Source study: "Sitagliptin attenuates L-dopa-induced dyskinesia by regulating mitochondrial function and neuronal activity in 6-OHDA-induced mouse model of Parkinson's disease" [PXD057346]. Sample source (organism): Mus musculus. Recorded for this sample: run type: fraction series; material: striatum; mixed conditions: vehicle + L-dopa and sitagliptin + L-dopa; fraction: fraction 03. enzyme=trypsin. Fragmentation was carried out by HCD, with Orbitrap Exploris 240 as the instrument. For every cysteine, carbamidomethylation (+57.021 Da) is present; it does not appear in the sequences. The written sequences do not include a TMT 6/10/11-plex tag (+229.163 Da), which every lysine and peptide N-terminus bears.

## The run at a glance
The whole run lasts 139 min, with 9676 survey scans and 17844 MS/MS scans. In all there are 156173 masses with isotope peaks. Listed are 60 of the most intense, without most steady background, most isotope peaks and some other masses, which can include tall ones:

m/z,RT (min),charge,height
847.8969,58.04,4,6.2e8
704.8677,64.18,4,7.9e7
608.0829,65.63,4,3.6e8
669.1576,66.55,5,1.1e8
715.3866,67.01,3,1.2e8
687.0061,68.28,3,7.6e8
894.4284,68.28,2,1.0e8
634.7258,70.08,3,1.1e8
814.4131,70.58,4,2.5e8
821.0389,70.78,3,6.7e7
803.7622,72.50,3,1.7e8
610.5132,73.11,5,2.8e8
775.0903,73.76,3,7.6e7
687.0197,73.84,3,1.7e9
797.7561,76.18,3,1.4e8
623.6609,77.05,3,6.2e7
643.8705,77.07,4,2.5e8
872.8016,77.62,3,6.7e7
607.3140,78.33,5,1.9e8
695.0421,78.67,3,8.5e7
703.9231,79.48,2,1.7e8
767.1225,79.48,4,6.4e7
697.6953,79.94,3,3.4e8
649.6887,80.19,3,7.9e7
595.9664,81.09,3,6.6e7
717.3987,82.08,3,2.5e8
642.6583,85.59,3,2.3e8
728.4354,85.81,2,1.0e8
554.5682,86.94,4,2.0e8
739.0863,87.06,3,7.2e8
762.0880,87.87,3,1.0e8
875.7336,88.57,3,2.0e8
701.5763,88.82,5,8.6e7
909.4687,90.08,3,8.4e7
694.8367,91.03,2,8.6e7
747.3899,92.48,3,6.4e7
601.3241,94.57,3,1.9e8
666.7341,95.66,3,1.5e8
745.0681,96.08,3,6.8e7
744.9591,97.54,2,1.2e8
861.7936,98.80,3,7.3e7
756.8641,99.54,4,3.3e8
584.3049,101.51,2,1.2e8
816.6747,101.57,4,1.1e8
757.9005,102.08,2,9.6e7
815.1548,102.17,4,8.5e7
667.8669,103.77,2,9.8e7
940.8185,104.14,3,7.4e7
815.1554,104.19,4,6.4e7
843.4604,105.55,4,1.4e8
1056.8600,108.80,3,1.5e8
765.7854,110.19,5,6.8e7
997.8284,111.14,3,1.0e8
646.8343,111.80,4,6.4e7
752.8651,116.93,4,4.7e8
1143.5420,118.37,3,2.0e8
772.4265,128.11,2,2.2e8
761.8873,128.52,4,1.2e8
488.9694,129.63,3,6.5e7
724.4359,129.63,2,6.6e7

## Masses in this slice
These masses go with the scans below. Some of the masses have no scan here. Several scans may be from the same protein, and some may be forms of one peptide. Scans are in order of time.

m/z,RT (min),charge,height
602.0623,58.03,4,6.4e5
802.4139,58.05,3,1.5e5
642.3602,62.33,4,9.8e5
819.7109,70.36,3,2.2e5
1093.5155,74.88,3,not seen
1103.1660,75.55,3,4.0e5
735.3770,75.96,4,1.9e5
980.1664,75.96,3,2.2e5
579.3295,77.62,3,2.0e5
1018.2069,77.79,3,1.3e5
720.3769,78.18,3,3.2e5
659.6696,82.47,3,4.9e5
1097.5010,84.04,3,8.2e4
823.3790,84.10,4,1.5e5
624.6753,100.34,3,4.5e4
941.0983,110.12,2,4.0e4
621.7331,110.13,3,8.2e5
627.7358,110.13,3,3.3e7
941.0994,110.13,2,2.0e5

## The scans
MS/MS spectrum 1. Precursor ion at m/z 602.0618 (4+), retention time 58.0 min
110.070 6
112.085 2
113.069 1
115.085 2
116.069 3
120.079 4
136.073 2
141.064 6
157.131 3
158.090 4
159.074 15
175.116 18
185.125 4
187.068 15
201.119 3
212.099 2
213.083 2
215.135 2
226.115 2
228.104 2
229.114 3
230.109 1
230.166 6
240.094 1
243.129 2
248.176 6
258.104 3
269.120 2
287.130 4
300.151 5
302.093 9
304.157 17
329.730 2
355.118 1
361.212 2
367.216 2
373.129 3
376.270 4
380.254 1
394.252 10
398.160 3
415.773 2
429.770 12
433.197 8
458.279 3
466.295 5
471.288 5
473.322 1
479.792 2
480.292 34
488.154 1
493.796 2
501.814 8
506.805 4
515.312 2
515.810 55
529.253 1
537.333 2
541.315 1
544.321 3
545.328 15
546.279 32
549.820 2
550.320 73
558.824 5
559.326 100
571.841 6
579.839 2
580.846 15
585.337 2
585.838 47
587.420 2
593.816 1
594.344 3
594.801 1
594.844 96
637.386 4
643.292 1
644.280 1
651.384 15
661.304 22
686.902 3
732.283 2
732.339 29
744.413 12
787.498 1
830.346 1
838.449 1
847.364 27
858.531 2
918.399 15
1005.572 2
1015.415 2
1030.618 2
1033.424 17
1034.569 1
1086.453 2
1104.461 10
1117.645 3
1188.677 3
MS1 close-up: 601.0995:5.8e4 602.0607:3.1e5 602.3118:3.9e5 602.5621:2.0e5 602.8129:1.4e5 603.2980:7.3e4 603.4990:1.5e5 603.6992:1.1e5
Sequences that fit:
1) KAEATASALADADADLEER [99%]
Protein: Charged multivesicular body protein 2a (Chmp2a, Q9DB34)
What each peak is:
559.326  b7++
594.844  b8++
550.320  b7-H2O++
515.810  b6++
585.838  b8-H2O++
480.292  b5++
546.279  y4
732.339  y6
847.364  y7
661.304  y5
175.116  y1
1033.424  y9
304.157  y2
918.399  y8
651.384  b9++
159.074  int(AS)
187.068  int(AD)
744.413  b11++
429.770  b4++
394.252  b3++
1104.461  y10
302.093  int(DAD)
433.197  y3
141.064  int(AS-H2O)
230.166  cleaved tag
300.151  int(LAD)
471.288  b5-H2O++
287.130  y2-NH3
158.090  y1-NH3
506.805  b6-H2O++
185.125  int(AL)
1117.645  b7
1188.677  b8
686.902  b10++
157.131  int(AL-CO)
201.119  int(DL-CO)
258.104  int(ADA)
373.129  int(ADAD)
229.114  int(DL)
243.129  int(LE)
329.730  b2++
212.099  int(ASA-H2O)
112.085  imm(R-NH3)
1086.453  y10-H2O
858.531  b4
1015.415  y9-H2O
215.135  int(LE-CO)
587.420  b1
1030.618  b6
529.253  y4-NH3
643.292  y5-H2O
787.498  b3
830.346  y7-NH3
644.280  y5-NH3
230.109  int(ASA)

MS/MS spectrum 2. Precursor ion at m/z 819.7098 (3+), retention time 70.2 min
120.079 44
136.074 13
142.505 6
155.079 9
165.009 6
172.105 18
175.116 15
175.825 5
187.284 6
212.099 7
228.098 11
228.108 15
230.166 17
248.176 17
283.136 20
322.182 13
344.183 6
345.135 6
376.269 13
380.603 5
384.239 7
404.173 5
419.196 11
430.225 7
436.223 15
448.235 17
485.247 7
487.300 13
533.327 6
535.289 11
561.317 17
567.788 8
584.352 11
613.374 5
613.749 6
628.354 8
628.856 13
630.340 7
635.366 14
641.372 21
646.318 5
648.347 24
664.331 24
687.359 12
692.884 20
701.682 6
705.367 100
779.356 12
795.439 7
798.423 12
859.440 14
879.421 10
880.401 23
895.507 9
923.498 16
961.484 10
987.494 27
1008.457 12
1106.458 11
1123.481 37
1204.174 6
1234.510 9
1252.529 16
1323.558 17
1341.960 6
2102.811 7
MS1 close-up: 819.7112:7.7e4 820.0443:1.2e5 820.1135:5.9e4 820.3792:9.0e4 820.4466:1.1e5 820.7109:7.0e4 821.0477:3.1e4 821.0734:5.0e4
Sequences that fit:
1) AM[+15.9949]LSGPGQFAENETN[+0.9840]EVNFR [85%]
2) AM[+15.9949]LSGPGQFAEN[+0.9840]ETNEVNFR [10%]
Protein: Elongin-C (Eloc, P83940)
What each peak is, assuming the first:
705.367  b5
120.079  imm(F)
1123.481  y9
987.494  b8
648.347  b4
664.331  y5
880.401  y7
641.372  b5-CH4SO
283.136  int(PGQ)
561.317  b3
230.166  cleaved tag
448.235  b2
1323.558  y11
1252.529  y10
923.498  b8-CH4SO
175.116  y1
436.223  y3
859.440  b7
322.182  y2
687.359  b5-H2O
779.356  y6
1106.458  y9-NH3
584.352  b4-CH4SO
419.196  y3-NH3
535.289  y4
155.079  int(GP)
1234.510  y10-H2O
212.099  int(GPG)
795.439  b7-CH4SO
630.340  b4-H2O
384.239  b2-CH4SO
430.225  b2-H2O
533.327  a3
345.135  int(NET)
646.318  y5-H2O

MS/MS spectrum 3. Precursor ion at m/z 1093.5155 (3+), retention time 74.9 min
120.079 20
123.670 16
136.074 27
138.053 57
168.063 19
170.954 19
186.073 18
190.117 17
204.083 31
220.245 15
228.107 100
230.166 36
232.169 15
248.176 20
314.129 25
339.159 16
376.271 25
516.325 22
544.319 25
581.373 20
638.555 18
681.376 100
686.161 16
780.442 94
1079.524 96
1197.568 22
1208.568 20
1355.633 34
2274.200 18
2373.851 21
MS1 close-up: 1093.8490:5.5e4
Sequences that fit:
1) SNLHVPGM[+15.9949]DSVPDTEVFEPPEVQPGAER [60%]
Protein: MKIAA1400 protein (Pcdh10, Q80TE2), if the peptide is right
What each peak is:
681.376  b4
1079.524  y10
780.442  b5
230.166  cleaved tag
1355.633  y12
544.319  b3
314.129  int(PDT)
516.325  a3
120.079  imm(F)
1208.568  y11

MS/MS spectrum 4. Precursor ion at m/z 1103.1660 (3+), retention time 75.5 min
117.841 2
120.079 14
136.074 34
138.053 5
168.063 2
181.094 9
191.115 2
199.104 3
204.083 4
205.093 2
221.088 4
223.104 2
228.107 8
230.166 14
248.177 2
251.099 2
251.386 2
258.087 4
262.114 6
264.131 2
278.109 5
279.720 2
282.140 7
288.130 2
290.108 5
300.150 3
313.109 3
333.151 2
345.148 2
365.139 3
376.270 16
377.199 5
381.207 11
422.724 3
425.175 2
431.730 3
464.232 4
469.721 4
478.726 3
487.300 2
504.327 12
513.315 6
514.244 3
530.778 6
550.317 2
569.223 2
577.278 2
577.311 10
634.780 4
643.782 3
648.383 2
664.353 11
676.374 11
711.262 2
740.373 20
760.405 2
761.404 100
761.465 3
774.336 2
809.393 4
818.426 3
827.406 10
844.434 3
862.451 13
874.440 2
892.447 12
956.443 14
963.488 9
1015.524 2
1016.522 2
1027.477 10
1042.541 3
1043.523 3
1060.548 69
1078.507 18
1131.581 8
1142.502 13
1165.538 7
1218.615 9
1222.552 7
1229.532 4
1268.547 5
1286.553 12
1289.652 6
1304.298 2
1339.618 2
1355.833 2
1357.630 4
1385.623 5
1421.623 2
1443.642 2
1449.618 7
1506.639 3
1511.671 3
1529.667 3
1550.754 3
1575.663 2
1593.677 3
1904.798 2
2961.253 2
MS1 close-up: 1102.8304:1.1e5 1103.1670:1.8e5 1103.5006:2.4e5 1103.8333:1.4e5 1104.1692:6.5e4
Sequences that fit:
1) M[+15.9949]SLYSEADSGYGSYGGFASAPTTPCQK picked at isotope +1 [99%]
Protein: E3 ubiquitin-protein ligase TRIM9 (Trim9, Q8C7M3)
What each peak is:
761.404  y4
1060.548  y7
136.074  imm(Y)
740.373  b4
1078.507  b8-CH4SO
376.270  y1
956.443  b6
230.166  cleaved tag
120.079  imm(F)
862.451  y5
1142.502  b8
892.447  b6-CH4SO
504.327  y2
1286.553  b10
676.374  b4-CH4SO
381.207  y4++
664.353  y3
577.311  b3
1027.477  b7
827.406  b5
963.488  y6
181.094  int(PT-H2O)
1218.615  y9
1131.581  y8
1222.552  b10-CH4SO
1165.538  b9-CH4SO
282.140  int(PTT-H2O)
1449.618  b11
513.315  b3-CH4SO
530.778  y7++
1289.652  y10
262.114  int(GGF)
1385.623  b11-CH4SO
278.109  int(GYG)
1268.547  b10-H2O
377.199  b1
809.393  b5-H2O
1229.532  b9
221.088  int(GY)
464.232  b2
258.087  int(PC)
365.139  int(SGYG)
1042.541  y7-H2O
1506.639  b12
431.730  y5++
1043.523  y7-NH3
300.150  int(PTT)
1529.667  b13-CH4SO
199.104  int(PT)
1593.677  b13
1550.754  y13
422.724  y5-H2O++
844.434  y5-H2O
487.300  y2-NH3
1421.623  a11
1575.663  b13-H2O
251.099  int(YS)
223.104  int(YS-CO)
425.175  int(YGGF)
205.093  int(GF)
333.151  int(GGFA)

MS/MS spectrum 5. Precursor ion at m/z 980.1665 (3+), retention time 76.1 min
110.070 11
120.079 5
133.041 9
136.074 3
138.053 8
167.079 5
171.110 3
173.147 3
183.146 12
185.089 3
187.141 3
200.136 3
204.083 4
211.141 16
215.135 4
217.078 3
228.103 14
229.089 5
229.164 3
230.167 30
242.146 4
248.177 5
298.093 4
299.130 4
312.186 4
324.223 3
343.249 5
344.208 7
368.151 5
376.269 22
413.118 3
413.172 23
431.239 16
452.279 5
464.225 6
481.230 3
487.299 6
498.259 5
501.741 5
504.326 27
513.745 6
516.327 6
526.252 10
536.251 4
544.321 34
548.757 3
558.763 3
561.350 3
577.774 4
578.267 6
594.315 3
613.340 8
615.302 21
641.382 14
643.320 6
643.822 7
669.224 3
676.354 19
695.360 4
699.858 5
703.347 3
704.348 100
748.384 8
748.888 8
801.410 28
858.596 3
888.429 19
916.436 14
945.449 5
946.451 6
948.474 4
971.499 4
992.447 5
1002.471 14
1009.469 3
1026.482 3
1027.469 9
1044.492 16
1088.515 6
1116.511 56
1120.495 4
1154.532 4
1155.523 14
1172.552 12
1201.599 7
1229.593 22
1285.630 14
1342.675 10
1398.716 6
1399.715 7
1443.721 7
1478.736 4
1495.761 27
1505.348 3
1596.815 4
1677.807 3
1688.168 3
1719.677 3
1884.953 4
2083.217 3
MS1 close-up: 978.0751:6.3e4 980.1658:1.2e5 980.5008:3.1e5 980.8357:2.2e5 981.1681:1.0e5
Sequences that fit:
1) NSLCPSGGNILTPLLQQDCHQK [99%]
Protein: CD81 antigen (Cd81, P35762)
What each peak is:
704.348  b4
1116.511  b9
544.321  b3
230.167  cleaved tag
504.326  y2
1495.761  y10
413.172  int(PSGGN)
376.269  y1
1229.593  b10
676.354  a4
888.429  b6
1044.492  y6
211.141  int(PL)
431.239  b2
1285.630  y8
916.436  y5
641.382  y3
1002.471  b8
1155.523  y7-NH3
183.146  int(PL-CO)
1172.552  y7
110.070  imm(H)
526.252  int(PSGGNI)
1342.675  b11
133.041  imm(C(cam))
1027.469  y6-NH3
748.888  y10++ iso1
748.384  y10++
344.208  b1
1443.721  b12
1399.715  y9 iso1
643.822  y8++ iso1
1201.599  a10
487.299  y2-NH3
946.451  b7 iso1
578.267  y7-NH3++
1088.515  a9
643.320  y8++
516.327  a3
513.745  y6-H2O++
1398.716  y9
945.449  b7
229.089  int(GGN)
699.858  y9++
167.079  int(PS-H2O)
452.279  int(PLLQ)
1154.532  y7-H2O
242.146  int(LQ)
577.774  y7-H2O++
312.186  int(LTP)
1596.815  y11
1478.736  y10-NH3
299.130  int(PSGG)
215.135  int(LT)
695.360  int(PLLQQD)
298.093  int(CH)
1026.482  y6-H2O
413.118  int(DCH)
187.141  int(LT-CO)
185.089  int(PS)
324.223  int(PLL)

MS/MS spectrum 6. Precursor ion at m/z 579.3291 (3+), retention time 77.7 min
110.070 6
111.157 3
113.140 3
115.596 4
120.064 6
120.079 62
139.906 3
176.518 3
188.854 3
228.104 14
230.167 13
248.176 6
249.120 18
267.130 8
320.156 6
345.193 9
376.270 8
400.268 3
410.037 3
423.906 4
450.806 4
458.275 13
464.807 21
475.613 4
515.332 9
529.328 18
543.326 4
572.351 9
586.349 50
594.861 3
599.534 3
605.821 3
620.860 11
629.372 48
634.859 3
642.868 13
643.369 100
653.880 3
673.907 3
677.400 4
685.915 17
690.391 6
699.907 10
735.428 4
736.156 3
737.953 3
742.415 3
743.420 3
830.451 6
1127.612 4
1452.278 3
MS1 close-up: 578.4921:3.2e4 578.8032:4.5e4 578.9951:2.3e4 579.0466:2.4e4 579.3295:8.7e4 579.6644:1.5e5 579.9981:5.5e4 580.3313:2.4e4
Sequences that fit:
1) DILKENNIAFT [99%]
Protein: Small ribosomal subunit protein mS31 (Mrps31, Q61733)
What each peak is:
643.369  b7++
120.079  imm(F)
586.349  b6++
464.807  b4++
249.120  y2-H2O
529.328  b5++
458.275  b2
230.167  cleaved tag
699.907  b8++
345.193  b1
267.130  y2
320.156  y3-H2O
120.064  y1
735.428  b9++
634.859  b7-NH3++

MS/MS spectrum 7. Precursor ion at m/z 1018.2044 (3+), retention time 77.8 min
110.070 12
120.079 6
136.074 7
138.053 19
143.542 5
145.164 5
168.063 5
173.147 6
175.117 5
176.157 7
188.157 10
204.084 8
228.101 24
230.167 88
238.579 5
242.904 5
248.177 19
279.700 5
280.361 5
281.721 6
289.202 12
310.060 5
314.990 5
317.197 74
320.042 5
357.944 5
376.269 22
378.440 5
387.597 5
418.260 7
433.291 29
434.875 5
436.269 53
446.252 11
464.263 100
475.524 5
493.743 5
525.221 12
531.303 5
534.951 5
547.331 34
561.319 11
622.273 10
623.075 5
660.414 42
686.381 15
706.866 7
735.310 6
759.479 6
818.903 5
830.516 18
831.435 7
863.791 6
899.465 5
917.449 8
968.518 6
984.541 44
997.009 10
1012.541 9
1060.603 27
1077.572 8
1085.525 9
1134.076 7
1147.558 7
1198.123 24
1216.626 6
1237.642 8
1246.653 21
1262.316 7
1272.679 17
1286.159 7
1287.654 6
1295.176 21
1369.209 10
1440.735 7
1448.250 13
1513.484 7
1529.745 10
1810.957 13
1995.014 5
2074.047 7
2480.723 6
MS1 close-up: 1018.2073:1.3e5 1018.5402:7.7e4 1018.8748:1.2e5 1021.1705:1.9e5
Sequences that fit:
1) SFPPPGSADGLRLQQPDTEAVLNGK [99%]
Protein: Methylosome subunit pICln (Clns1a, Q61189)
What each peak is:
464.263  b2
230.167  cleaved tag
317.197  b1
436.269  a2
984.541  y16++
660.414  y4
547.331  y3
433.291  y2
1060.603  y8
1198.123  y21++
376.269  y1
1295.176  y23++
1246.653  y22++
830.516  y6
1272.679  y10
289.202  a1
525.221  int(PPGSAD)
561.319  b3
446.252  b2-H2O
997.009  b17++
1085.525  b9
1077.572  y18++
831.435  y22+++
1286.159  y23-H2O++
1147.558  b20++
863.791  y23+++
120.079  imm(F)
759.479  y5
899.465  b7

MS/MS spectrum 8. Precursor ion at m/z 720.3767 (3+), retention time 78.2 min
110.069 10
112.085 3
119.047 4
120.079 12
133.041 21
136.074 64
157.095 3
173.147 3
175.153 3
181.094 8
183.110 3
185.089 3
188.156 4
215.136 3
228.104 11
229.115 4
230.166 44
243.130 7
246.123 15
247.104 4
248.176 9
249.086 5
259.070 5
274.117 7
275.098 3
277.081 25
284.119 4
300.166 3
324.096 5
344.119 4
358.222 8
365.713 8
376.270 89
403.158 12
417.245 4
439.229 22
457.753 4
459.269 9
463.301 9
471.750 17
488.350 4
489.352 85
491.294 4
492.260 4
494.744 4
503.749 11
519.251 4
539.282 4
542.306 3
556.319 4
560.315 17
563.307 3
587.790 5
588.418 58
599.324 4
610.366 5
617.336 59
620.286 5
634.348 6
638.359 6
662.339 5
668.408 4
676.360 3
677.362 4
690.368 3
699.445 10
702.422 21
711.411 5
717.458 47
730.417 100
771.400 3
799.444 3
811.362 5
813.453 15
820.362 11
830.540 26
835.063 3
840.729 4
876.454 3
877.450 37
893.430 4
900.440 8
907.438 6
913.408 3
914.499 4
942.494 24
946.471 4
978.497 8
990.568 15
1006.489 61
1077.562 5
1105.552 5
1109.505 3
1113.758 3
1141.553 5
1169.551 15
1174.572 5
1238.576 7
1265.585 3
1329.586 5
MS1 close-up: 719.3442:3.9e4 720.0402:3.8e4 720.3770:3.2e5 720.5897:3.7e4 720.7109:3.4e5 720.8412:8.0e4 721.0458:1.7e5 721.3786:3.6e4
Sequences that fit:
1) QTTGLM[+15.9949]EYCLEVIK [99%]
Protein: E3 ubiquitin-protein ligase TRIM9 (Trim9, Q8C7M3)
What each peak is:
730.417  b5
376.270  y1
489.352  y2
136.074  imm(Y)
1006.489  b7
617.336  b4
588.418  y3
717.458  y4
230.166  cleaved tag
877.450  b6
830.540  y5
277.081  int(M[+15.9949]E)
942.494  b7-CH4SO
133.041  imm(C(cam))
702.422  a5
560.315  b3
990.568  y6
813.453  b6-CH4SO
246.123  int(CL-CO)
1169.551  b8
403.158  int(CLE)
699.445  y4-H2O
459.269  b2
358.222  b1
978.497  a7
274.117  int(CL)
243.130  int(LE)
259.070  int(M[+15.9949]E-H2O)
1105.552  b8-CH4SO
324.096  int(YC)
1141.553  a8
249.086  int(M[+15.9949]E-CO)
1329.586  b9
599.324  b4-H2O
229.115  int(EV)
1265.585  b9-CH4SO
215.136  int(LE-CO)
542.306  b3-H2O

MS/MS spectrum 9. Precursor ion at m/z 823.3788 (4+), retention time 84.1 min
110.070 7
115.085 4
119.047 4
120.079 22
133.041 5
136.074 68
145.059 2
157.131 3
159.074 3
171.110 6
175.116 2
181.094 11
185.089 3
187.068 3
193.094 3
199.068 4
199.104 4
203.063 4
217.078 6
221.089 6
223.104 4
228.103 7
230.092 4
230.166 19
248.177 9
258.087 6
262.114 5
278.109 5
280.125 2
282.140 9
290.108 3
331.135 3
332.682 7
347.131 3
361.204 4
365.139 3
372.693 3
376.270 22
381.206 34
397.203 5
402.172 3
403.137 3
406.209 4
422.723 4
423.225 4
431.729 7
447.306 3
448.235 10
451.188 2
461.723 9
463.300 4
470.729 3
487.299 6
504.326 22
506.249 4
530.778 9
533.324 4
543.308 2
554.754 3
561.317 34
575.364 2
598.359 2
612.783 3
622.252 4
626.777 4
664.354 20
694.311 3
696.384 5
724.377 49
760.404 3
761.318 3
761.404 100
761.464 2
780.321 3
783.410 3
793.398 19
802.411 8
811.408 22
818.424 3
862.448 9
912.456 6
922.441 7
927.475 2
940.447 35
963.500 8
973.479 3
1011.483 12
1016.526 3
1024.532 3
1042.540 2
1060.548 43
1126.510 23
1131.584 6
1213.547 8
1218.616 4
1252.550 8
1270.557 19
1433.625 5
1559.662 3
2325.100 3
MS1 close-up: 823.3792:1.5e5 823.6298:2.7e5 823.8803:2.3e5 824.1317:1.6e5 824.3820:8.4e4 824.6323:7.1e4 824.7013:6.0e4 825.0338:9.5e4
Sequences that fit:
1) MSLYSEADSGYGSYGGFASAPTTPCQK [99%]
Protein: E3 ubiquitin-protein ligase TRIM9 (Trim9, Q8C7M3)
What each peak is:
761.404  y4
136.074  imm(Y)
724.377  b4
1060.548  y7
940.447  b6
561.317  b3
381.206  y4++
1126.510  b8
504.326  y2
811.408  b5
376.270  y1
120.079  imm(F)
664.354  y3
230.166  cleaved tag
793.398  b5-H2O
1270.557  b10
1011.483  b7
181.094  int(PT-H2O)
448.235  b2
530.778  y7++
862.448  y5
1213.547  b9
1252.550  b10-H2O
963.500  y6
431.729  y5++
332.682  y3++
922.441  b6-H2O
258.087  int(PC)
217.078  int(SE)
171.110  int(PT-CO)
221.089  int(GY)
1131.584  y8
487.299  y2-NH3
912.456  a6
696.384  a4
1433.625  b11
278.109  int(GYG)
397.203  int(PTTP)
133.041  imm(C(cam))
262.114  int(GGF)
423.225  y5-H2O++ iso1
199.068  int(SE-H2O)
203.063  int(DS)
1218.616  y9
422.723  y5-H2O++
230.092  int(PC-CO)
361.204  b1
533.324  a3
199.104  int(PT)
193.094  int(GY-CO)
159.074  int(AS)
372.693  y4-NH3++
1559.662  b13-H2O
403.137  int(SEAD)
783.410  a5
187.068  int(AD)
365.139  int(SGYG)
543.308  b3-H2O
1042.540  y7-H2O
145.059  int(SG)

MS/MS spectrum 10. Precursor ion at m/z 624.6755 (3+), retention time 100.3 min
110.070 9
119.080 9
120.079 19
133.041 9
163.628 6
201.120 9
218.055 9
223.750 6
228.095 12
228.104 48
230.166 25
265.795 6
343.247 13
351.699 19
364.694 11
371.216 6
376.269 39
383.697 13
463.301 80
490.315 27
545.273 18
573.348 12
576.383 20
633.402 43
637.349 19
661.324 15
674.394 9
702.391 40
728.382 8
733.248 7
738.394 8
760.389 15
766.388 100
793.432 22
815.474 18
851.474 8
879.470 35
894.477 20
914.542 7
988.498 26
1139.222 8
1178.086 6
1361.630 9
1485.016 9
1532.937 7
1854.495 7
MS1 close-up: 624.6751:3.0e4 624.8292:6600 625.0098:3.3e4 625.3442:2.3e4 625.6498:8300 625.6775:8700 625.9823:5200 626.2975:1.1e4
Sequences that fit:
1) LFM[+15.9949]ELVTCGLSK [99%]
Protein: Small ribosomal subunit protein mS31 (Mrps31, Q61733)
What each peak is:
766.388  b4
463.301  y2
633.402  y4
702.391  b4-CH4SO
376.269  y1
879.470  b5
490.315  b2
230.166  cleaved tag
793.432  y5
576.383  y3
894.477  y6
120.079  imm(F)
637.349  b3
815.474  b5-CH4SO
343.247  b1
573.348  b3-CH4SO
201.120  int(VT)
218.055  int(CG)
133.041  imm(C(cam))
851.474  a5
738.394  a4
914.542  b6-CH4SO

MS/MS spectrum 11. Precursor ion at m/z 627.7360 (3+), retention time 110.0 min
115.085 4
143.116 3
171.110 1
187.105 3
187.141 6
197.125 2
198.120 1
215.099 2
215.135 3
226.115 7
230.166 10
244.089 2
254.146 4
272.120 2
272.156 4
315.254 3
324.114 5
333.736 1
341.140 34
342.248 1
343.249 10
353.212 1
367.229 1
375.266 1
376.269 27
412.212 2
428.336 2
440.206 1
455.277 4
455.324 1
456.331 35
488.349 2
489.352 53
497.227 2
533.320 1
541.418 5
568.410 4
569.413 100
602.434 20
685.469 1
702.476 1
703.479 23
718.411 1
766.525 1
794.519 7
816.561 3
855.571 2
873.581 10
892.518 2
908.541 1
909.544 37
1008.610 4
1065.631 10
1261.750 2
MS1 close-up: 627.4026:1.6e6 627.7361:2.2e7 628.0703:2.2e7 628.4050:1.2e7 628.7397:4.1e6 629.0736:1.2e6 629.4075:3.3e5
Sequences that fit:
1) IIIPQDVGLTILK [99%]
Protein: Heat shock 70 kDa protein 12A (Hspa12a, Q8K0U4)
What each peak is:
569.413  b3
489.352  y2
909.544  b6
456.331  b2
341.140  int(PQD)
376.269  y1
703.479  y4
602.434  y3
873.581  y6
1065.631  b8
343.249  b1
230.166  cleaved tag
226.115  int(PQ)
794.519  b5
187.141  int(LT-CO)
541.418  a3
254.146  int(GLT-H2O)
1008.610  b7
272.156  int(GLT)
315.254  a1
143.116  int(GL-CO)
215.135  int(LT)
187.105  int(DV-CO)
816.561  y5
497.227  int(PQDVG)
1261.750  b10-H2O
855.571  y6-H2O
215.099  int(DV)
197.125  int(LT-H2O)
892.518  b6-NH3
428.336  a2
244.089  int(QD)
272.120  int(DVG)
171.110  int(GL)
440.206  int(PQDV)
766.525  a5
198.120  int(PQ-CO)
685.469  y4-H2O

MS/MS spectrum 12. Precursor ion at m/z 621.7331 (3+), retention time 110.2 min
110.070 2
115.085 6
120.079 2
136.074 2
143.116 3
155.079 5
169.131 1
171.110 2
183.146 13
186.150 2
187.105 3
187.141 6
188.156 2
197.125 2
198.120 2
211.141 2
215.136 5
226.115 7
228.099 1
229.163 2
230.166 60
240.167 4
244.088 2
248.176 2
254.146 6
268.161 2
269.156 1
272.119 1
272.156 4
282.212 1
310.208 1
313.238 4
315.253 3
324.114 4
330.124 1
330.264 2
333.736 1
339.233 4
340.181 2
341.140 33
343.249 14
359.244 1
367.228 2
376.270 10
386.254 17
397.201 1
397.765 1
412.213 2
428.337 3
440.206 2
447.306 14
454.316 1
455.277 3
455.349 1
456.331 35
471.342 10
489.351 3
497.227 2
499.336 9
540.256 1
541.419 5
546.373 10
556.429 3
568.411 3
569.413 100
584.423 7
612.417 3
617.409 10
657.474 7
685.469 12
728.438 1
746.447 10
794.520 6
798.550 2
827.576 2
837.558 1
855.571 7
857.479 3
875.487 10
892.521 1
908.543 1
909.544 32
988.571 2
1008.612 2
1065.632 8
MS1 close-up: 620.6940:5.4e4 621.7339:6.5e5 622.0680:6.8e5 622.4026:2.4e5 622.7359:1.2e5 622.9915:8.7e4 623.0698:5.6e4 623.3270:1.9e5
Sequences that fit:
1) IIIPQDVGLT[-18.0106]ILK [30%]
Protein: Heat shock 70 kDa protein 12A (Hspa12a, Q8K0U4), if the peptide is right
What each peak is:
569.413  b3
230.166  cleaved tag
456.331  b2
341.140  int(PQD)
909.544  b6
343.249  b1
183.146  int(IP-CO)
685.469  y4
471.342  y2-H2O
376.270  y1
1065.632  b8
226.115  int(PQ)
584.423  y3-H2O
855.571  y6
794.520  b5
254.146  int(GLT[-18.0106])
541.419  a3
315.253  a1
489.351  y2
143.116  int(GL-CO)
428.337  a2
1008.612  b7
497.227  int(PQDVG)
211.141  int(IP)
197.125  int(LT[-18.0106])
440.206  int(PQDV)
244.088  int(QD)
171.110  int(GL)
367.228  int(GLT[-18.0106]I)
198.120  int(PQ-CO)
798.550  y5
169.131  int(LT[-18.0106]-CO)
359.244  y1-NH3
892.521  b6-NH3
272.119  int(DVG)
837.558  y6-H2O
310.208  int(LT[-18.0106]I)

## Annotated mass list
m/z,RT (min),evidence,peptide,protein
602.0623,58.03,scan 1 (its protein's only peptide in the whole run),KAEATASALADADADLEER,Chmp2a (rests on one peptide)
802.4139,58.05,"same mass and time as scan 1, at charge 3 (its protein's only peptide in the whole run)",KAEATASALADADADLEER,Chmp2a (rests on one peptide)
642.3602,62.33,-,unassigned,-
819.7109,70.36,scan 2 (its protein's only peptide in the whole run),AM[+15.9949]LSGPGQFAENETN[+0.9840]EVNFR (site uncertain),Eloc (rests on one peptide)
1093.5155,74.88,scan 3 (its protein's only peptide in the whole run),SNLHVPGM[+15.9949]DSVPDTEVFEPPEVQPGAER (uncertain),"Pcdh10, if the peptide is right (rests on one peptide)"
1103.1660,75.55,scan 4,M[+15.9949]SLYSEADSGYGSYGGFASAPTTPCQK picked at isotope +1,Trim9
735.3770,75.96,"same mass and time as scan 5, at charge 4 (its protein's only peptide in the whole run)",NSLCPSGGNILTPLLQQDCHQK,Cd81 (rests on one peptide)
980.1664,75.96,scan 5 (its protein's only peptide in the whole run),NSLCPSGGNILTPLLQQDCHQK,Cd81 (rests on one peptide)
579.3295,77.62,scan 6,DILKENNIAFT,Mrps31
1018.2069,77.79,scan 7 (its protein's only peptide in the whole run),SFPPPGSADGLRLQQPDTEAVLNGK,Clns1a (rests on one peptide)
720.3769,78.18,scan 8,QTTGLM[+15.9949]EYCLEVIK,Trim9
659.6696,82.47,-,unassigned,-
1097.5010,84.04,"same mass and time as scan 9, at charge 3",MSLYSEADSGYGSYGGFASAPTTPCQK,Trim9
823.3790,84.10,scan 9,MSLYSEADSGYGSYGGFASAPTTPCQK,Trim9
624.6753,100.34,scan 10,LFM[+15.9949]ELVTCGLSK,Mrps31
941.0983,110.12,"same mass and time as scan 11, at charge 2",IIIPQDVGLTILK,Hspa12a
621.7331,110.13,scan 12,IIIPQDVGLT[-18.0106]ILK (only a guess),"Hspa12a, if the peptide is right"
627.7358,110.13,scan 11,IIIPQDVGLTILK,Hspa12a
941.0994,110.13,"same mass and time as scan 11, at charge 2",IIIPQDVGLTILK,Hspa12a

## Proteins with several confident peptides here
- Scans 4, 8 and 9: 2 peptides of E3 ubiquitin-protein ligase TRIM9 (Trim9, Q8C7M3). These scans cover residues 68-94 and 362-375 of its 817 residues.
- Scans 6 and 10: 2 peptides of Small ribosomal subunit protein mS31 (Mrps31, Q61733). These scans cover residues 338-349 and 374-384 of its 384 residues.